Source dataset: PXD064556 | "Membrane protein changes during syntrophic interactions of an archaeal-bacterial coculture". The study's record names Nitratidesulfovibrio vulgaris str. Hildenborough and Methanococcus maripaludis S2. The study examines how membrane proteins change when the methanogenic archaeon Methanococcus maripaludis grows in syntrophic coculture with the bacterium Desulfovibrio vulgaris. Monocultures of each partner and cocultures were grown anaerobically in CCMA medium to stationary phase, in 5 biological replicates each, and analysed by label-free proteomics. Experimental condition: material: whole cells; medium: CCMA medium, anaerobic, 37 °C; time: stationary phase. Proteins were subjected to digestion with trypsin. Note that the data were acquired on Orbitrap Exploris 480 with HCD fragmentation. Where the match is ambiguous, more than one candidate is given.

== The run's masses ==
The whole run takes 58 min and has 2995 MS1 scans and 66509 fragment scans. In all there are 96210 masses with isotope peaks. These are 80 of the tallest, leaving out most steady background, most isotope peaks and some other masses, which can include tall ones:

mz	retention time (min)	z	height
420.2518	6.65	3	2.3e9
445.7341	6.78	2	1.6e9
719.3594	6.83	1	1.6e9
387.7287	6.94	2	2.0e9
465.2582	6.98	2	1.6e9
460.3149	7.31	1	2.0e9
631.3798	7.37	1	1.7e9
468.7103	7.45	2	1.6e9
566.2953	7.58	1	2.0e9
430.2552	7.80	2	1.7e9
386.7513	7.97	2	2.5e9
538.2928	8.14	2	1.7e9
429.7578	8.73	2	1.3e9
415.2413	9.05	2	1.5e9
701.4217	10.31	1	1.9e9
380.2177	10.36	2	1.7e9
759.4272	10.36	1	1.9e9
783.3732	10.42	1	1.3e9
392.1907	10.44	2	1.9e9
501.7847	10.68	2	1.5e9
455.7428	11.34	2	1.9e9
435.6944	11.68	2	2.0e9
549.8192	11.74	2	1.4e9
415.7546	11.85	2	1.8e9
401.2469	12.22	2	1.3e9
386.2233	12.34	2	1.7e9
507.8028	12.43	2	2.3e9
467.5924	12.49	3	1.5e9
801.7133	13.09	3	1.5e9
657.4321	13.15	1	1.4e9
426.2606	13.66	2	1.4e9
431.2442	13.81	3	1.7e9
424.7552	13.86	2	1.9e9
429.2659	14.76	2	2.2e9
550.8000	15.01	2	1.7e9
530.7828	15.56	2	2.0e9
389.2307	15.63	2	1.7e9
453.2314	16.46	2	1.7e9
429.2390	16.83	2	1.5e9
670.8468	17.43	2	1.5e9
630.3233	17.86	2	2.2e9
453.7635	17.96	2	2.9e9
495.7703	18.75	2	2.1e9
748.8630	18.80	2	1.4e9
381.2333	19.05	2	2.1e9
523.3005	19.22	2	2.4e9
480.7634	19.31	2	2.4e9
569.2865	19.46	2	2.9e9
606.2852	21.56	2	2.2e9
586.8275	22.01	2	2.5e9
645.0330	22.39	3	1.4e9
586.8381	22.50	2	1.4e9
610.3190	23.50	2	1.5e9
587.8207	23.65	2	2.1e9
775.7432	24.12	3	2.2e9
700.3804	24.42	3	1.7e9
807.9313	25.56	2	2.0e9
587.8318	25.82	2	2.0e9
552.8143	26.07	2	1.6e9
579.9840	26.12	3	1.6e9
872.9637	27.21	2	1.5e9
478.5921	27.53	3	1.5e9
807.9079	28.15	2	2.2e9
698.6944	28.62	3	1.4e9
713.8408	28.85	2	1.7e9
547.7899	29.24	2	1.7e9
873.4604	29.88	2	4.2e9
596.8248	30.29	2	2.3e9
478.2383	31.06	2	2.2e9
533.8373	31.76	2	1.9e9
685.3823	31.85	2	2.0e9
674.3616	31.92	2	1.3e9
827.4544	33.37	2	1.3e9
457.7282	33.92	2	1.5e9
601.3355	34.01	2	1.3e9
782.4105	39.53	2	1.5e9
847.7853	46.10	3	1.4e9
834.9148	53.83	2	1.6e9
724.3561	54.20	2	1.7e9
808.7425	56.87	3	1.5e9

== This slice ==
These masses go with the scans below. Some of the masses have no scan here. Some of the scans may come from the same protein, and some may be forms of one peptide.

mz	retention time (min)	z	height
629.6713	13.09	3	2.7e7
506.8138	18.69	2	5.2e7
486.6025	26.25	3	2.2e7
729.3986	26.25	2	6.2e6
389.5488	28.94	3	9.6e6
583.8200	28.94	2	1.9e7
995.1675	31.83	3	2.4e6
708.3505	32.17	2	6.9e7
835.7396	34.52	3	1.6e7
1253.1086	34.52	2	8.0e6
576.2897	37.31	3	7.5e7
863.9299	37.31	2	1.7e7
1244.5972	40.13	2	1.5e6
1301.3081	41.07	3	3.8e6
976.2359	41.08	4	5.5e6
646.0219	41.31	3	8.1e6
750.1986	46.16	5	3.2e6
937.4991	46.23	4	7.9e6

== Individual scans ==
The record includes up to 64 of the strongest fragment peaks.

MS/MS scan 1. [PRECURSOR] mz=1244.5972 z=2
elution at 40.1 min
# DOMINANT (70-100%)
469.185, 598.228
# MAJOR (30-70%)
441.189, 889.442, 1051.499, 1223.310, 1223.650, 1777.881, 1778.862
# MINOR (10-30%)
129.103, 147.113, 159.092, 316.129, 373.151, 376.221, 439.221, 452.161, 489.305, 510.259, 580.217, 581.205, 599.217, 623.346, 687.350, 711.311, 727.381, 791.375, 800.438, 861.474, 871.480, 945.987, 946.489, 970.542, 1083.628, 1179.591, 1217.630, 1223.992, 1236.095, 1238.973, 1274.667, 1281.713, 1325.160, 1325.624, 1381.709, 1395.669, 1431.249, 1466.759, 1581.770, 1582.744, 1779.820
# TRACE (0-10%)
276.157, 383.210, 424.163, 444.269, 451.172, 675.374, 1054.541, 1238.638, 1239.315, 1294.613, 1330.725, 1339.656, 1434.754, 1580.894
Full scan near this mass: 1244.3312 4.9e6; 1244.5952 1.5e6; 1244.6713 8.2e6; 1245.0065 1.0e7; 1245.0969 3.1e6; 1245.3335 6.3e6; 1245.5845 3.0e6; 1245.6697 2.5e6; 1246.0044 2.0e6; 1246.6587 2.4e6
Interpreted peaks:
- 147.113: y1 +K
- 276.157: y2 +E
- 439.221: y3 +Y
- 510.259: y4 +A
- 623.346: y5 +I
- 1051.499: y9
- 1179.591: y10 +K
- 1294.613: y11 +D
- 1395.669: y12 +T
- 1581.770: y13 +W
- 791.375: y13^2
- 1777.881: y15 +PV
- 889.442: y15^2
- 945.987: y16^2 +I
- 469.185: b4
- 598.228: b5 +E
- 711.311: b6 +I
- 129.103: y1-H2O
- 451.172: b4-H2O
- 452.161: b4-NH3
- 580.217: b5-H2O
- 581.205: b5-NH3
- 441.189: a4
- 1236.095: precursor-NH3^2
- 316.129: internal WE
- 373.151: internal GWE
- 383.210: internal PVW
- 727.381: internal PVWTDK
- 159.092: immonium W
- 946.489: y16^2+i
Shortlist:
#1 [Gln->pyro-Glu]-QNGWEIPVWTDKPESDIAYEK (almost certain)
From: L-glutamate gamma-semialdehyde dehydrogenase (putA, Q725V6, Nitratidesulfovibrio vulgaris)
Probably co-isolated: KAMLQDIAVLTGGQVVSEDM[Oxidation]GIKLENISVADLGTAK (3+, m/z 1244.33): y4 376.221, b4 444.269, y5 489.305, y7 675.374, b6 687.350, b7 800.438, y9 861.474, b8 871.480, b9 970.542, b10 1083.628, y13 1330.725

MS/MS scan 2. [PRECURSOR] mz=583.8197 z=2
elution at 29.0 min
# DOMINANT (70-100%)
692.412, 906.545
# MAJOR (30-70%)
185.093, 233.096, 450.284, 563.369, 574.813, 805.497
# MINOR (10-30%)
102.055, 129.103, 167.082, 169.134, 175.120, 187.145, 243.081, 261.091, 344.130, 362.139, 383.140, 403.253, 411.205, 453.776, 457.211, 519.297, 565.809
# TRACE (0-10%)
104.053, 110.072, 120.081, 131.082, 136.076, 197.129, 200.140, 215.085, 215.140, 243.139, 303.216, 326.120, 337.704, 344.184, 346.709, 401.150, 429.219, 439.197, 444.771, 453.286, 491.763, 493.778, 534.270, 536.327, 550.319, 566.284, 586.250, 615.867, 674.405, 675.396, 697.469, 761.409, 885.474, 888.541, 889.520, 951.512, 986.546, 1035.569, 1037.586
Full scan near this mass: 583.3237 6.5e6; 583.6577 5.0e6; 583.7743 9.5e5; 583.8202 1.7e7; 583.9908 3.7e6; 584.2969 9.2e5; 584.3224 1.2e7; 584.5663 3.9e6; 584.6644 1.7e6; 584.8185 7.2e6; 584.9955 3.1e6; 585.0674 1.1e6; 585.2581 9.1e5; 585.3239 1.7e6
Interpreted peaks:
- 175.120: y1 +R
- 303.216: y2 +K
- 450.284: y3 +F
- 563.369: y4 +L
- 692.412: y5 +E
- 346.709: y5^2
- 805.497: y6 +L
- 403.253: y6^2
- 906.545: y7 +T
- 453.776: y7^2
- 1037.586: y8 +M
- 519.297: y8^2
- 261.091: b2 +EM
- 362.139: b3 +T
- 674.405: y5-H2O
- 337.704: y5-H2O^2
- 888.541: y7-H2O
- 889.520: y7-NH3
- 444.771: y7-H2O^2
- 243.081: b2-H2O
- 344.130: b3-H2O
- 457.211: b4-H2O
- 102.055: a1
- 233.096: a2
- 574.813: precursor-H2O^2
- 187.145: internal TL-CO
- 197.129: internal TL-H2O
- 215.140: internal TL
- 344.184: internal TLE
- 104.053: immonium M
- 120.081: immonium F
Shortlist:
#1 EMTLELFKR (almost certain)
From: L-glutamate gamma-semialdehyde dehydrogenase (putA, Q725V6, Nitratidesulfovibrio vulgaris)

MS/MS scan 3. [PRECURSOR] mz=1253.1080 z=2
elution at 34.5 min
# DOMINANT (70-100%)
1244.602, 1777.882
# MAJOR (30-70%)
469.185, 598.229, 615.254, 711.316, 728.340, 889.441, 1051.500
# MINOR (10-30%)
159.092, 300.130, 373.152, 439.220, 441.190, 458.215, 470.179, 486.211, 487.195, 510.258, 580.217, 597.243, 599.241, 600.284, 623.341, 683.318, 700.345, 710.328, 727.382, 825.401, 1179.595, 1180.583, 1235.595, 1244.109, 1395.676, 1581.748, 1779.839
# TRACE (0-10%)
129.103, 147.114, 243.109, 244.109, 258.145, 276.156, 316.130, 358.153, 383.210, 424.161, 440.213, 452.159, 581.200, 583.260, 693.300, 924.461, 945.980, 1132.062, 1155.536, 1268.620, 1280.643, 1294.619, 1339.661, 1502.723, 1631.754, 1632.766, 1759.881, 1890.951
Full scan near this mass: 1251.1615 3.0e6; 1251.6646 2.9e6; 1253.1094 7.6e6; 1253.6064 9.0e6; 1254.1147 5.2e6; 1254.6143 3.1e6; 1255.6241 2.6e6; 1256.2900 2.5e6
Compared with scan 1, this peptide measures about 17.02 Da heavier. The peaks in common include scan 1's y9, y10, y11, y12, y13, y15, y15^2 and y16^2. Moved by the same mass: that scan's b4 to 486.211, b5 to 615.254, b6 to 728.340.
Interpreted peaks:
- 147.114: y1 +K
- 276.156: y2 +E
- 439.220: y3 +Y
- 510.258: y4 +A
- 623.341: y5 +I
- 1051.500: y9
- 1179.595: y10 +K
- 1294.619: y11 +D
- 1395.676: y12 +T
- 1581.748: y13 +W
- 1777.882: y15 +PV
- 889.441: y15^2
- 1890.951: y16 +I
- 945.980: y16^2
- 1132.062: y19^2 +GWE
- 243.109: b2 +QN
- 300.130: b3 +G
- 486.211: b4 +W
- 615.254: b5 +E
- 728.340: b6 +I
- 825.401: b7 +P
- 924.461: b8 +V
- 129.103: y1-H2O
- 258.145: y2-H2O
- 469.185: b4-NH3
- 597.243: b5-H2O
- 598.229: b5-NH3
- 710.328: b6-H2O
- 711.316: b6-NH3
- 458.215: a4
- 700.345: a6
- 1244.109: precursor-H2O^2
- 1244.602: precursor-NH3^2
- 244.109: internal GW
- 316.130: internal WE
- 358.153: internal NGW
- 373.152: internal GWE
- 383.210: internal PVW
- 487.195: internal NGWE
- 727.382: internal PVWTDK
- 159.092: immonium W
Shortlist:
#1 QNGWEIPVWTDKPESDIAYEK (almost certain)
From: L-glutamate gamma-semialdehyde dehydrogenase (putA, Q725V6, Nitratidesulfovibrio vulgaris)

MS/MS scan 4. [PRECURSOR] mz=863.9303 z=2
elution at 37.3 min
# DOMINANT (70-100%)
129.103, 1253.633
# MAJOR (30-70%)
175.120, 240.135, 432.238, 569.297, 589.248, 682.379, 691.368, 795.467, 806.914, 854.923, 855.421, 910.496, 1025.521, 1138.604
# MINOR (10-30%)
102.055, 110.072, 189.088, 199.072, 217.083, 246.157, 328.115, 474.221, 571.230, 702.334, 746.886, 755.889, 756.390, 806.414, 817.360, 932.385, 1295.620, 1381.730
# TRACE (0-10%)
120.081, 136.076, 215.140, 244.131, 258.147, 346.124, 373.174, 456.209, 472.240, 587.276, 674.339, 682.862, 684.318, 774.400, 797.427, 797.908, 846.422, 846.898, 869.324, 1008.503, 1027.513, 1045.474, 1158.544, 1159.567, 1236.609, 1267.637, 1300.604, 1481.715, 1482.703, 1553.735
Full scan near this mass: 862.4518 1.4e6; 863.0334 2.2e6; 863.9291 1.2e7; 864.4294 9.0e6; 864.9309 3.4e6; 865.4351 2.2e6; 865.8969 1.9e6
Interpreted peaks:
- 175.120: y1 +R
- 246.157: y2 +A
- 432.238: y3 +W
- 569.297: y4 +H
- 682.379: y5 +L
- 795.467: y6 +L
- 910.496: y7 +D
- 1025.521: y8 +D
- 1138.604: y9 +L
- 1253.633: y10 +D
- 1381.730: y11 +K
- 691.368: y11^2
- 755.889: y12^2 +E
- 806.414: y13^2 +T
- 217.083: b2 +DT
- 346.124: b3 +E
- 474.221: b4 +K
- 589.248: b5 +D
- 702.334: b6 +L
- 817.360: b7 +D
- 932.385: b8 +D
- 1045.474: b9 +L
- 1295.620: b11 +LH
- 1008.503: y8-NH3
- 1236.609: y10-NH3
- 746.886: y12-H2O^2
- 797.908: y13-NH3^2
- 199.072: b2-H2O
- 328.115: b3-H2O
- 456.209: b4-H2O
- 684.318: b6-H2O
- 189.088: a2
- 674.339: a6
- 854.923: precursor-H2O^2
- 855.421: precursor-NH3^2
- 240.135: internal EK-H2O
- 244.131: internal KD
- 258.147: internal EK
- 373.174: internal EKD
- 472.240: internal KDLD
- 102.055: immonium E
- 110.072: immonium H
- 756.390: y12^2+i
- 806.914: y13^2+i
Shortlist:
#1 DTEKDLDDLLHWAR (almost certain)
From: L-glutamate gamma-semialdehyde dehydrogenase (putA, Q725V6, Nitratidesulfovibrio vulgaris)

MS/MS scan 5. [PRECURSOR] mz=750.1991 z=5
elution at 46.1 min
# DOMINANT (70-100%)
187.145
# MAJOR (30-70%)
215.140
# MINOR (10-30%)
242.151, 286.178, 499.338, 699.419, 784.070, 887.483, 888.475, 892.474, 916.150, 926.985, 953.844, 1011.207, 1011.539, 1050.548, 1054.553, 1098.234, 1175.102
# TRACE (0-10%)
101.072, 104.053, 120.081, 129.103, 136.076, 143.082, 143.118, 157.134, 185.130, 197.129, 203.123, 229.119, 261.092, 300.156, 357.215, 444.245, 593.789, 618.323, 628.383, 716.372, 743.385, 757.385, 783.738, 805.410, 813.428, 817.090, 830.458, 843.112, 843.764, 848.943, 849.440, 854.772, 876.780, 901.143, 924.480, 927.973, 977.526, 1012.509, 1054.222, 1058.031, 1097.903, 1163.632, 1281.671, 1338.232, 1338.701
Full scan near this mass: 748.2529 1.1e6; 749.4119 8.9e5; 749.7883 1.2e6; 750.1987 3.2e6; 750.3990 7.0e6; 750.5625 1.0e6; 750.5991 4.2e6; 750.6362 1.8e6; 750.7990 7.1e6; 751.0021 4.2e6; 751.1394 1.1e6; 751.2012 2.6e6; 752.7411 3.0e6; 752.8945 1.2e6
Interpreted peaks:
- 499.338: y4
- 628.383: y5 +E
- 699.419: y6 +A
- 830.458: y7 +M
- 887.483: y8 +G
- 444.245: y8^2
- 1050.548: y9 +Y
- 1163.632: y10 +L
- 1175.102: y19^2
- 783.738: y19^3
- 854.772: y21^3 +NV
- 892.474: y22^3 +L
- 916.150: y23^3 +A
- 953.844: y24^3 +L
- 977.526: y25^3 +A
- 1011.207: y26^3 +T
- 1054.222: y27^3 +E
- 1097.903: y28^3 +M
- 215.140: b2 +TI
- 286.178: b3 +A
- 357.215: b4 +A
- 716.372: b7 +VME
- 129.103: y1-H2O
- 813.428: y7-NH3
- 197.129: b2-H2O
- 187.145: a2
- 143.082: internal AA
- 157.134: internal IA-CO
- 185.130: internal IA
- 242.151: internal AAV
- 261.092: internal ME
- 101.072: immonium Q
- 104.053: immonium M
- 120.081: immonium F
- 136.076: immonium Y
- 784.070: y19^3+i
- 1011.539: y26^3+i
- 1054.553: y27^3+i
- 1098.234: y28^3+i
Shortlist:
#1 TIAAVMETALALNVPEHRYEFQVLYGMAEPVRK (almost certain)
From: L-glutamate gamma-semialdehyde dehydrogenase (putA, Q725V6, Nitratidesulfovibrio vulgaris)

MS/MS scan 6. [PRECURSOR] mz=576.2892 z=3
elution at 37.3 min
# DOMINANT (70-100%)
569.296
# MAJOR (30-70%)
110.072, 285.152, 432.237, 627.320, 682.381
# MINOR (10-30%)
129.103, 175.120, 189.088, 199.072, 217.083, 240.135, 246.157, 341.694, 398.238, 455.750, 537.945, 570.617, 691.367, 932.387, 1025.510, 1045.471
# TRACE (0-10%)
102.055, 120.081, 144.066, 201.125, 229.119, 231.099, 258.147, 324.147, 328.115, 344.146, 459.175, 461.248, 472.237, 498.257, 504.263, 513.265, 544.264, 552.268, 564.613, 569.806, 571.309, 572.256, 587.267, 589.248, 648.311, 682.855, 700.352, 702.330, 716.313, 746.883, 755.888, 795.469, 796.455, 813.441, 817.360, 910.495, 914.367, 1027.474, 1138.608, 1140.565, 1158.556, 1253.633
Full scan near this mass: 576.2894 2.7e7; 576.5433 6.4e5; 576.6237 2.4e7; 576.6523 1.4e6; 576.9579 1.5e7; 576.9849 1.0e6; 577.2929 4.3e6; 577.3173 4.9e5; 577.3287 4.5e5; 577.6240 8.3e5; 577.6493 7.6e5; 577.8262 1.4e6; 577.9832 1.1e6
The same neutral mass as scan 4, at another charge and at about the same time. The peaks in common include scan 4's y4, y5, y6, y7, y9, y10, y11^2 and y12^2.
Interpreted peaks:
- 175.120: y1 +R
- 246.157: y2 +A
- 432.237: y3 +W
- 569.296: y4 +H
- 285.152: y4^2
- 682.381: y5 +L
- 341.694: y5^2
- 795.469: y6 +L
- 398.238: y6^2
- 910.495: y7 +D
- 455.750: y7^2
- 513.265: y8^2 +D
- 1138.608: y9 +L
- 569.806: y9^2
- 1253.633: y10 +D
- 627.320: y10^2
- 691.367: y11^2 +K
- 461.248: y11^3
- 755.888: y12^2 +E
- 537.945: y13^3 +T
- 217.083: b2 +DT
- 589.248: b5 +EKD
- 702.330: b6 +L
- 817.360: b7 +D
- 932.387: b8 +D
- 1045.471: b9 +L
- 1158.556: b10 +L
- 648.311: b11^2 +H
- 552.268: y4-NH3
- 504.263: y8-H2O^2
- 682.855: y11-NH3^2
- 746.883: y12-H2O^2
- 199.072: b2-H2O
- 328.115: b3-H2O
- 189.088: a2
- 570.617: precursor-NH3^3
- 201.125: internal DL-CO
- 229.119: internal DL
- 231.099: internal TE
- 240.135: internal EK-H2O
- 258.147: internal EK
- 324.147: internal HW
- 344.146: internal DLD
- 459.175: internal DLDD
- 102.055: immonium E
- 110.072: immonium H
Shortlist:
#1 DTEKDLDDLLHWAR (almost certain)
From: L-glutamate gamma-semialdehyde dehydrogenase (putA, Q725V6, Nitratidesulfovibrio vulgaris)

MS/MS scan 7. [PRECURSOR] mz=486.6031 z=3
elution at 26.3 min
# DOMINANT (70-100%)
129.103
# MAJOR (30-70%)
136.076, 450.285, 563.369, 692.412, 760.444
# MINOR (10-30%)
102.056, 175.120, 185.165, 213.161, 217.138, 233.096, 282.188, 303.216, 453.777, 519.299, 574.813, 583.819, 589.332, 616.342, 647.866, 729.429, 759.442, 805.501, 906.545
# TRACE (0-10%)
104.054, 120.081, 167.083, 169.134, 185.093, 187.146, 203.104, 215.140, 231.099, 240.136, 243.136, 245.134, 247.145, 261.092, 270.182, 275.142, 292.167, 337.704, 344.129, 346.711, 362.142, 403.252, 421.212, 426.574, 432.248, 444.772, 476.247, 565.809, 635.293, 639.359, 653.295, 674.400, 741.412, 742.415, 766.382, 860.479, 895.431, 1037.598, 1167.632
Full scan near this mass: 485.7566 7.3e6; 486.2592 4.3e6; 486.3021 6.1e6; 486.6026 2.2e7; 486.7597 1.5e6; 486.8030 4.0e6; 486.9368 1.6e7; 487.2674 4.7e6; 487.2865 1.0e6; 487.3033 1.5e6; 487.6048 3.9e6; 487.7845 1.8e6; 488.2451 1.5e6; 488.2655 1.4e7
Relative to scan 2, the neutral mass is about 291.16 Da heavier. Shared peaks include that scan's y4, y5, y5^2, y6, y6^2, y7, y7^2 and y8^2. Shifted by that mass: scan 2's b3 to 653.295 (b5 here).
Interpreted peaks:
- 175.120: y1 +R
- 303.216: y2 +K
- 450.285: y3 +F
- 563.369: y4 +L
- 282.188: y4^2
- 692.412: y5 +E
- 346.711: y5^2
- 805.501: y6 +L
- 403.252: y6^2
- 906.545: y7 +T
- 453.777: y7^2
- 519.299: y8^2 +M
- 583.819: y9^2 +E
- 647.866: y10^2 +K
- 432.248: y10^3
- 292.167: b2 +YK
- 421.212: b3 +E
- 653.295: b5 +MT
- 766.382: b6 +L
- 895.431: b7 +E
- 674.400: y5-H2O
- 337.704: y5-H2O^2
- 444.772: y7-H2O^2
- 574.813: y9-H2O^2
- 639.359: y10-NH3^2
- 275.142: b2-NH3
- 635.293: b5-H2O
- 187.146: internal TL-CO
- 215.140: internal TL
- 233.096: internal MT
- 243.136: internal LE
- 261.092: internal EM
- 344.129: internal EMT-H2O
- 362.142: internal EMT
- 102.056: immonium E
- 104.054: immonium M
- 120.081: immonium F
- 136.076: immonium Y
Shortlist:
#1 YKEMTLELFKR (almost certain)
From: L-glutamate gamma-semialdehyde dehydrogenase (putA, Q725V6, Nitratidesulfovibrio vulgaris)

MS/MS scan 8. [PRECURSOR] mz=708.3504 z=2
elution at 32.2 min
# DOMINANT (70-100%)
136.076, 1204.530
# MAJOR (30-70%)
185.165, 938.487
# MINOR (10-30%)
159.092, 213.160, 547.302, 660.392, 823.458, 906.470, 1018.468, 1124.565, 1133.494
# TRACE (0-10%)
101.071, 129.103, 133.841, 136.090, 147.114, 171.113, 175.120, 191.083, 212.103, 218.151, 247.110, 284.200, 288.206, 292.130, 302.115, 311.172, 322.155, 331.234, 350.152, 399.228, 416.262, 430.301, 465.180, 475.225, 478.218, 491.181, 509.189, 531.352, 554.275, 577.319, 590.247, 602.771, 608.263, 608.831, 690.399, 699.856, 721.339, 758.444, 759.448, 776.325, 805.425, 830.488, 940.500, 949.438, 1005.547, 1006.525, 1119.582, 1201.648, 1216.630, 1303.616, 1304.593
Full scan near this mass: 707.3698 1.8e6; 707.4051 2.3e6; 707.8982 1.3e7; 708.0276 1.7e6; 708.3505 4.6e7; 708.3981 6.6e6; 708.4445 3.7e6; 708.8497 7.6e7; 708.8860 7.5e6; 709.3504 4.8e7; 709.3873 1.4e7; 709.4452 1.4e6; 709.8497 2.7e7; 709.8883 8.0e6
Interpreted peaks:
- 147.114: y1 +K
- 218.151: y2 +A
- 331.234: y3 +I
- 430.301: y4 +V
- 531.352: y5 +T
- 660.392: y6 +E
- 823.458: y7 +Y
- 938.487: y8 +D
- 1124.565: y9 +W
- 292.130: b3 +GAY
- 129.103: y1-H2O
- 554.275: y9-NH3^2
- 101.071: a2
- 284.200: internal VIA
- 465.180: internal YWD
- 509.189: internal DYET
- 136.076: immonium Y
- 159.092: immonium W
Shortlist:
#1 GAYWDYETVIAK (almost certain)
From: L-glutamate gamma-semialdehyde dehydrogenase (putA, Q725V6, Nitratidesulfovibrio vulgaris)
Probably co-isolated: LSPNVTDIVTMAR (2+, m/z 708.88): y1 175.120, y5 577.319, y6 690.399, y7 805.425, y8 906.470, y9 1005.547, y10 1119.582

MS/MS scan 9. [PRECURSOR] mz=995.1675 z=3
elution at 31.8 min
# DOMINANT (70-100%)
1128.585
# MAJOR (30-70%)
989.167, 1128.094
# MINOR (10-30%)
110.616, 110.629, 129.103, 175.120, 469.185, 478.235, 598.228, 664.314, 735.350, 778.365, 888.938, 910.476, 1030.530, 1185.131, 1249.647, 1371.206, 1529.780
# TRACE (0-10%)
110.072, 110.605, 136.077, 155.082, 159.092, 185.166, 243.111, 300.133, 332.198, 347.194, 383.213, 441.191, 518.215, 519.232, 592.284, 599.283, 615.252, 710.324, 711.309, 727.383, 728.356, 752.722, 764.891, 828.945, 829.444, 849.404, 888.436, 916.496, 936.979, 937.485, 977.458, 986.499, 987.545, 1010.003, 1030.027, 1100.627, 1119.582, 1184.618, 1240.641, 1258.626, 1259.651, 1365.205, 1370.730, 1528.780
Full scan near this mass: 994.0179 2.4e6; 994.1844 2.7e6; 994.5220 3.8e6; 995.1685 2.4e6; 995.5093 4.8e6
Interpreted peaks:
- 175.120: y1 +R
- 383.213: y3 +AH
- 916.496: y7
- 987.545: y8 +A
- 1100.627: y9 +I
- 1528.780: y13
- 764.891: y13^2
- 828.945: y14^2 +K
- 936.979: y16^2 +TD
- 1030.027: y17^2 +W
- 1128.094: y19^2 +PV
- 1184.618: y20^2 +I
- 243.111: b2 +QN
- 300.133: b3 +G
- 615.252: b5 +WE
- 1119.582: y19-NH3^2
- 1240.641: y21-NH3^2
- 469.185: b4-NH3
- 598.228: b5-NH3
- 710.324: b6-H2O
- 711.309: b6-NH3
- 989.167: precursor-NH3^3
- 599.283: internal PVWTD
- 727.383: internal PVWTDK
- 110.072: immonium H
- 136.077: immonium Y
- 159.092: immonium W
- 829.444: y14^2+i
- 937.485: y16^2+i
- 1030.530: y17^2+i
- 1529.780: y13+i
Shortlist:
#1 QNGWEIPVWTDKPESDIAYEKLAHR picked at isotope +1 (almost certain)
From: L-glutamate gamma-semialdehyde dehydrogenase (putA, Q725V6, Nitratidesulfovibrio vulgaris)

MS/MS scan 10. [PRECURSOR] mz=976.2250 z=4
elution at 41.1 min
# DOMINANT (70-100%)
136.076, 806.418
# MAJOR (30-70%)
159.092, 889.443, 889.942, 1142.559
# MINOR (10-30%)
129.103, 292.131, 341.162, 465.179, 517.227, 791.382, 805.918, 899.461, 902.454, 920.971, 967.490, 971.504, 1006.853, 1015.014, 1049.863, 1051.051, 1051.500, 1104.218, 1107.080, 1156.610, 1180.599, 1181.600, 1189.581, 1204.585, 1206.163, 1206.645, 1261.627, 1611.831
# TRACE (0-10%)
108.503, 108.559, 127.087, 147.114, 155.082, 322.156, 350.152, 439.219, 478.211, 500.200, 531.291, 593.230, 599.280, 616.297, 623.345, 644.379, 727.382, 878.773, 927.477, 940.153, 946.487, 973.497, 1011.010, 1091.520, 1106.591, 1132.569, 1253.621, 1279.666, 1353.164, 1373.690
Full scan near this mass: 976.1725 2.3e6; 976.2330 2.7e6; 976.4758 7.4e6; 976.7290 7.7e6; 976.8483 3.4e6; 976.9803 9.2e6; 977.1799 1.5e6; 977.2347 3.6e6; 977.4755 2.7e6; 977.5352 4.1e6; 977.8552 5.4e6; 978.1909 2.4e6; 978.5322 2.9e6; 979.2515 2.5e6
Compared with scan 3, the neutral mass is about 1396.67 Da heavier. Shared peaks include scan 3's y1, y3, y5, y9 and y15^2.
Interpreted peaks:
- 147.114: y1 +K
- 439.219: y3 +YE
- 623.345: y5 +IA
- 1051.500: y9
- 791.382: y13^2
- 889.443: y15^2 +PV
- 292.131: b3 +GAY
- 478.211: b4 +W
- 593.230: b5 +D
- 129.103: y1-H2O
- 1353.164: b23-H2O^2
- 465.179: internal YWD
- 727.382: internal PVWTDK
- 136.076: immonium Y
- 159.092: immonium W
- 889.942: y15^2+i
Shortlist:
#1 GAYWDYETVIAKQNGWEIPVWTDKPESDIAYEK (highly likely)
From: L-glutamate gamma-semialdehyde dehydrogenase (putA, Q725V6, Nitratidesulfovibrio vulgaris)

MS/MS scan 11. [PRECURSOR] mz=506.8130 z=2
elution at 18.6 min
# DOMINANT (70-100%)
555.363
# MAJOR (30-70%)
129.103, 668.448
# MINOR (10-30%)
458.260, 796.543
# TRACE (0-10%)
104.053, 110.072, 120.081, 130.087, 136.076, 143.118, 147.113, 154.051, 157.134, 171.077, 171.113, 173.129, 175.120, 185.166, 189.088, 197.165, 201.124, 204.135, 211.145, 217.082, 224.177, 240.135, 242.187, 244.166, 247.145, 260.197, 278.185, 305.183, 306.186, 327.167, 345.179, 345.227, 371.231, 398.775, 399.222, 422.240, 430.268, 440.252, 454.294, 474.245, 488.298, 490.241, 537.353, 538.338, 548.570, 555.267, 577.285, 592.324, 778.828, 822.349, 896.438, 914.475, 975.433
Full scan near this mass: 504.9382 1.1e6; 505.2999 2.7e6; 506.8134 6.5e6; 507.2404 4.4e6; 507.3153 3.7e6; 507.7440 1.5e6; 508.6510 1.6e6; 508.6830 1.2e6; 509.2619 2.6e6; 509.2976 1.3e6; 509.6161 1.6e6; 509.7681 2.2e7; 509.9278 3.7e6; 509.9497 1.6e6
Interpreted peaks:
- 175.120: y1 +R
- 345.227: y3 +GI
- 555.363: y5 +PI
- 278.185: y5^2
- 668.448: y6 +L
- 796.543: y7 +K
- 398.775: y7^2
- 217.082: b2 +SE
- 345.179: b3 +K
- 458.260: b4 +L
- 538.338: y5-NH3
- 454.294: y8-H2O^2
- 327.167: b3-H2O
- 440.252: b4-H2O
- 189.088: a2
- 430.268: a4
- 143.118: internal IG-CO
- 171.113: internal IG
- 211.145: internal LP
- 242.187: internal KL
- 371.231: internal EKL
Shortlist:
#1 SEKLPIGIR (almost certain)
From: L-glutamate gamma-semialdehyde dehydrogenase (putA, Q725V6, Nitratidesulfovibrio vulgaris)

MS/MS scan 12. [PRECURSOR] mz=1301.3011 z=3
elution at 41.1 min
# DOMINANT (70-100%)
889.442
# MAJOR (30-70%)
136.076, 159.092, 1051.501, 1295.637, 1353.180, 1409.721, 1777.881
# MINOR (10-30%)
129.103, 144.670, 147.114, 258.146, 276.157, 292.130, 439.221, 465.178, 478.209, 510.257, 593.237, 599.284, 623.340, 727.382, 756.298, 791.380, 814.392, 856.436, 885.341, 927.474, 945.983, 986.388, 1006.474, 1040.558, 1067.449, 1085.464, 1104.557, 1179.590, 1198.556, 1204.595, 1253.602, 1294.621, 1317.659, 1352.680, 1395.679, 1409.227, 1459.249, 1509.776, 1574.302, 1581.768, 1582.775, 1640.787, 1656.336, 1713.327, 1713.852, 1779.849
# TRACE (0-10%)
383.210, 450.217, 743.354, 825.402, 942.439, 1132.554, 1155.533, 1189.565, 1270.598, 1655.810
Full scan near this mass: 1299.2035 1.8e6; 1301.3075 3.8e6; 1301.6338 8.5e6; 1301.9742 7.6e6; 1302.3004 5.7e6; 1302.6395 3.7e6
Same neutral mass as scan 10, in a different charge state and at about the same time. The peaks in common include scan 10's b4, b5, y1, y3, y5, y9, y13^2 and y15^2.
Interpreted peaks:
- 147.114: y1 +K
- 276.157: y2 +E
- 439.221: y3 +Y
- 510.257: y4 +A
- 623.340: y5 +I
- 825.402: y7 +SD
- 1051.501: y9 +PE
- 1179.590: y10 +K
- 1294.621: y11 +D
- 1395.679: y12 +T
- 1581.768: y13 +W
- 791.380: y13^2
- 1777.881: y15 +PV
- 889.442: y15^2
- 945.983: y16^2 +I
- 1352.680: y23^2
- 1409.227: y24^2 +I
- 292.130: b3 +GAY
- 478.209: b4 +W
- 593.237: b5 +D
- 756.298: b6 +Y
- 885.341: b7 +E
- 986.388: b8 +T
- 1085.464: b9 +V
- 1198.556: b10 +I
- 1006.474: b17^2
- 1582.775: b27^2
- 129.103: y1-H2O
- 258.146: y2-H2O
- 1067.449: b9-H2O
- 450.217: a4
- 1295.637: precursor-NH3^3
- 383.210: internal PVW
- 465.178: internal YWD
- 599.284: internal PVWTD
- 727.382: internal PVWTDK
- 136.076: immonium Y
- 159.092: immonium W
- 1353.180: y23^2+i
- 1409.721: y24^2+i
Shortlist:
#1 GAYWDYETVIAKQNGWEIPVWTDKPESDIAYEK (almost certain)
From: L-glutamate gamma-semialdehyde dehydrogenase (putA, Q725V6, Nitratidesulfovibrio vulgaris)

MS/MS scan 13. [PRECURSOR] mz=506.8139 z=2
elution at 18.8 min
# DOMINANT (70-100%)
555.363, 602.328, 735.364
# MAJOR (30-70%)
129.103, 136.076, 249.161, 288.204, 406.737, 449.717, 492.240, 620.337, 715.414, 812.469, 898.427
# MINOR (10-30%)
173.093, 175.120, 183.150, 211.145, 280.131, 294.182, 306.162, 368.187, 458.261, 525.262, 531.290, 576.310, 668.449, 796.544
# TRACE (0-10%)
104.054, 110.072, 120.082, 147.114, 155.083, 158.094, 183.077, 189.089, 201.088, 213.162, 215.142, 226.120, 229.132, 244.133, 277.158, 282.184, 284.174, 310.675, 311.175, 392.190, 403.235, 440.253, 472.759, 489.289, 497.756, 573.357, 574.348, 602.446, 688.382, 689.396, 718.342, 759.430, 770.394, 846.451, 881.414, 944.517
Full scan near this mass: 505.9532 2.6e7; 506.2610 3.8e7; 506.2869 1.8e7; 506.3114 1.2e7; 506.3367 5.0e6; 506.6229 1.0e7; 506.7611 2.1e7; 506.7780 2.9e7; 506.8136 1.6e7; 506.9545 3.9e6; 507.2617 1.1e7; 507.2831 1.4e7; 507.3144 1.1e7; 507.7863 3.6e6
Same precursor as scan 11 and at about the same time. Shared peaks include that scan's b4, y1, y5, y6 and y7.
Interpreted peaks:
- 175.120: y1 +R
- 288.204: y2 +I
- 555.363: y5 +PIG
- 668.449: y6 +L
- 796.544: y7 +K
- 458.261: b4
- 158.094: y1-NH3
- 440.253: b4-H2O
- 189.089: a2
Shortlist:
#1 SEKLPIGIR (almost certain)
From: L-glutamate gamma-semialdehyde dehydrogenase (putA, Q725V6, Nitratidesulfovibrio vulgaris)
Probably co-isolated: IYDKWMR (2+, m/z 506.26): b2 277.158, y2 306.162, y3 492.240, y4 620.337, y5 735.364, y6 898.427

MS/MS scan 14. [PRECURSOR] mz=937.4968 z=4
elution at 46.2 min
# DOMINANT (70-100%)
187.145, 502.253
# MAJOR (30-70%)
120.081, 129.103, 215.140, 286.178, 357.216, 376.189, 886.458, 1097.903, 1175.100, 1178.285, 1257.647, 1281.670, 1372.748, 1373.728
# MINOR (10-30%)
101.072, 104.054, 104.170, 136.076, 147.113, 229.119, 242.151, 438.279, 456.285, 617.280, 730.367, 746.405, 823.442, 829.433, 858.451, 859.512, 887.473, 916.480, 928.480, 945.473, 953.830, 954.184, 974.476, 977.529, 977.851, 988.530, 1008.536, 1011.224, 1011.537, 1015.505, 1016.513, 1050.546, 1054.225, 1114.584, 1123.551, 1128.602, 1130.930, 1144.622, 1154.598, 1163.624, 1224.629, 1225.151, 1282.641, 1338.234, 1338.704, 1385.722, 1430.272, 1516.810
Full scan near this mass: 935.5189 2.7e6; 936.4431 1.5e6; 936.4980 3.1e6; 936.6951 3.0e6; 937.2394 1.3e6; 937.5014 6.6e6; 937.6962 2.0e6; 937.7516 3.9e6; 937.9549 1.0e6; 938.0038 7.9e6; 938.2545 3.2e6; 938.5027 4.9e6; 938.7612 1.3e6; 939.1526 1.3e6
The same neutral mass as scan 5, at another charge and at about the same time. Recurring here: that scan's y9, y10, y19^2, y24^3, y25^3, y26^3, y27^3 and y28^3.
Interpreted peaks:
- 147.113: y1 +K
- 887.473: y8
- 1050.546: y9 +Y
- 1163.624: y10 +L
- 1175.100: y19^2
- 1224.629: y20^2 +V
- 1281.670: y21^2 +N
- 1373.728: y23^2 +AL
- 1430.272: y24^2 +L
- 953.830: y24^3
- 977.529: y25^3 +A
- 1011.224: y26^3 +T
- 1054.225: y27^3 +E
- 1097.903: y28^3 +M
- 1130.930: y29^3 +V
- 1154.598: y30^3 +A
- 1178.285: y31^3 +A
- 215.140: b2 +TI
- 286.178: b3 +A
- 357.216: b4 +A
- 456.285: b5 +V
- 954.184: b25^3
- 129.103: y1-H2O
- 1372.748: y12-H2O
- 438.279: b5-H2O
- 187.145: a2
- 242.151: internal AAV
- 101.072: immonium Q
- 104.054: immonium M
- 120.081: immonium F
- 136.076: immonium Y
Shortlist:
#1 TIAAVMETALALNVPEHRYEFQVLYGMAEPVRK (highly likely)
From: L-glutamate gamma-semialdehyde dehydrogenase (putA, Q725V6, Nitratidesulfovibrio vulgaris)

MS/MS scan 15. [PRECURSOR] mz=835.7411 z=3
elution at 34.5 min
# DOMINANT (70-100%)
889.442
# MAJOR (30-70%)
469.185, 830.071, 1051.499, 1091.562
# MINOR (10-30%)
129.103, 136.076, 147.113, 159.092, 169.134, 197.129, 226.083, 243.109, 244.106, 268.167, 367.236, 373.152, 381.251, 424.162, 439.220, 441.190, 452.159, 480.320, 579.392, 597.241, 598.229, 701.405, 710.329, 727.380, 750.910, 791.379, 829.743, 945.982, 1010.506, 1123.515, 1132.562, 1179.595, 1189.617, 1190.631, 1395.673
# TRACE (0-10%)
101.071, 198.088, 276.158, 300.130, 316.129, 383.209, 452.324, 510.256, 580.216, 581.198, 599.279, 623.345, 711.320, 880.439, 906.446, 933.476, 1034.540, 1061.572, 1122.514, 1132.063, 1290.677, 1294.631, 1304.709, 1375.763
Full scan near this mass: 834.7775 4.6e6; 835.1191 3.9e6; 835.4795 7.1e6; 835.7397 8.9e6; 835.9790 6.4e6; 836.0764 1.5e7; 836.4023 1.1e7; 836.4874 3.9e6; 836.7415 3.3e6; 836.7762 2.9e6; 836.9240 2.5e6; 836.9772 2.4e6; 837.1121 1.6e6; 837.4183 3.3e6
The same neutral mass as scan 3, at another charge and at about the same time. Shared peaks include scan 3's y5, y9, y10, y11, y12, y15^2, y16^2 and y19^2.
Interpreted peaks:
- 147.113: y1 +K
- 276.158: y2 +E
- 439.220: y3 +Y
- 510.256: y4 +A
- 623.345: y5 +I
- 1051.499: y9
- 1179.595: y10 +K
- 1294.631: y11 +D
- 1395.673: y12 +T
- 791.379: y13^2 +W
- 889.442: y15^2 +PV
- 945.982: y16^2 +I
- 1010.506: y17^2 +E
- 1132.063: y19^2 +GW
- 243.109: b2 +QN
- 300.130: b3 +G
- 129.103: y1-H2O
- 880.439: y15-H2O^2
- 226.083: b2-NH3
- 469.185: b4-NH3
- 597.241: b5-H2O
- 598.229: b5-NH3
- 710.329: b6-H2O
- 711.320: b6-NH3
- 906.446: b8-H2O
- 101.071: a1
- 829.743: precursor-H2O^3
- 830.071: precursor-NH3^3
- 316.129: internal WE
- 373.152: internal GWE
- 383.209: internal PVW
- 727.380: internal PVWTDK
- 136.076: immonium Y
- 159.092: immonium W
- 1132.562: y19^2+i
Shortlist:
#1 QNGWEIPVWTDKPESDIAYEK (almost certain)
From: L-glutamate gamma-semialdehyde dehydrogenase (putA, Q725V6, Nitratidesulfovibrio vulgaris)
Probably co-isolated: VPVALVGTTMPGGMVIK (2+, m/z 835.48): b2 197.129, b4 367.236, b5 480.320, b6 579.392, y7 701.405, y10 1034.540, y11 1091.562, y12 1190.631

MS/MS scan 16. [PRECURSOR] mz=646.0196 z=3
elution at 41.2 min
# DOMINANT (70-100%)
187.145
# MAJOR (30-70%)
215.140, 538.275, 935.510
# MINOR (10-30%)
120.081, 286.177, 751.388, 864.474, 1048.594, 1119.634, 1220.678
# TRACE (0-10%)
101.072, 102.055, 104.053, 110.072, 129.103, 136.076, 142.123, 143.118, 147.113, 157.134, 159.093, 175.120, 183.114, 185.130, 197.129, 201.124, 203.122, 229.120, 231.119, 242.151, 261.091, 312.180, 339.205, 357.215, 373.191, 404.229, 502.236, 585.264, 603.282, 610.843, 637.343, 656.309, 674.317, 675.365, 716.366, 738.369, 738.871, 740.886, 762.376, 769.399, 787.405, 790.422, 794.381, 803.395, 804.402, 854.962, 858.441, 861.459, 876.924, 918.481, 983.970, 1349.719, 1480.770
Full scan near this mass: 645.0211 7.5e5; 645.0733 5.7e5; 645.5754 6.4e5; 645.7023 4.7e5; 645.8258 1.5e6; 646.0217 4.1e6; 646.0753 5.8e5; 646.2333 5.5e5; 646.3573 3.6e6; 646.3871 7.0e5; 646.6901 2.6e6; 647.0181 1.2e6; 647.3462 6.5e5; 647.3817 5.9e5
Against scan 14, this peptide measures about 1810.92 Da lighter. The peaks in common include that scan's b2, b3 and b4.
Interpreted peaks:
- 175.120: y1 +R
- 312.180: y2 +H
- 538.275: y4 +PE
- 637.343: y5 +V
- 751.388: y6 +N
- 864.474: y7 +L
- 935.510: y8 +A
- 1048.594: y9 +L
- 1119.634: y10 +A
- 1220.678: y11 +T
- 610.843: y11^2
- 1349.719: y12 +E
- 675.365: y12^2
- 1480.770: y13 +M
- 740.886: y13^2
- 790.422: y14^2 +V
- 861.459: y16^2 +AA
- 215.140: b2 +TI
- 286.177: b3 +A
- 357.215: b4 +A
- 716.366: b7 +VME
- 918.481: y8-NH3
- 197.129: b2-H2O
- 339.205: b4-H2O
- 187.145: a2
- 157.134: internal IA-CO
- 185.130: internal IA
- 203.122: internal VM-CO
- 231.119: internal VM
- 242.151: internal AAV
- 261.091: internal ME
- 373.191: internal AAVM
- 102.055: immonium E
- 104.053: immonium M
- 110.072: immonium H
Shortlist:
#1 TIAAVMETALALNVPEHR (almost certain)
From: L-glutamate gamma-semialdehyde dehydrogenase (putA, Q725V6, Nitratidesulfovibrio vulgaris)

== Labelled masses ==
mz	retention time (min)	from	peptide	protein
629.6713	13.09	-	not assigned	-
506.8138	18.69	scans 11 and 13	SEKLPIGIR	putA
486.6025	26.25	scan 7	YKEMTLELFKR	putA
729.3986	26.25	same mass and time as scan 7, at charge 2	YKEMTLELFKR	putA
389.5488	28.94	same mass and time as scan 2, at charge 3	EMTLELFKR	putA
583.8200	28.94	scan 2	EMTLELFKR	putA
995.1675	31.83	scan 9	QNGWEIPVWTDKPESDIAYEKLAHR picked at isotope +1	putA
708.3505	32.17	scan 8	GAYWDYETVIAK	putA
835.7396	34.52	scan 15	QNGWEIPVWTDKPESDIAYEK	putA
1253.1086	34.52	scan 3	QNGWEIPVWTDKPESDIAYEK	putA
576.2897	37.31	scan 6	DTEKDLDDLLHWAR	putA
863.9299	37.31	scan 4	DTEKDLDDLLHWAR	putA
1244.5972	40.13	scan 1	[Gln->pyro-Glu]-QNGWEIPVWTDKPESDIAYEK	putA
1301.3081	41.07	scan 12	GAYWDYETVIAKQNGWEIPVWTDKPESDIAYEK	putA
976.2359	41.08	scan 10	GAYWDYETVIAKQNGWEIPVWTDKPESDIAYEK	putA
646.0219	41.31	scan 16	TIAAVMETALALNVPEHR	putA
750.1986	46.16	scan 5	TIAAVMETALALNVPEHRYEFQVLYGMAEPVRK	putA
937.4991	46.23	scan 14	TIAAVMETALALNVPEHRYEFQVLYGMAEPVRK	putA

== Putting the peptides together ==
- Scans 1, 2, 3, 4, 5, 6, 7, 8, 9, 10, 11, 12, 13, 14, 15 and 16: 10 peptides of L-glutamate gamma-semialdehyde dehydrogenase (putA, Q725V6, Nitratidesulfovibrio vulgaris). These scans cover residues 251-261, 284-306, 310-346 and 365-397 of its 1006 residues.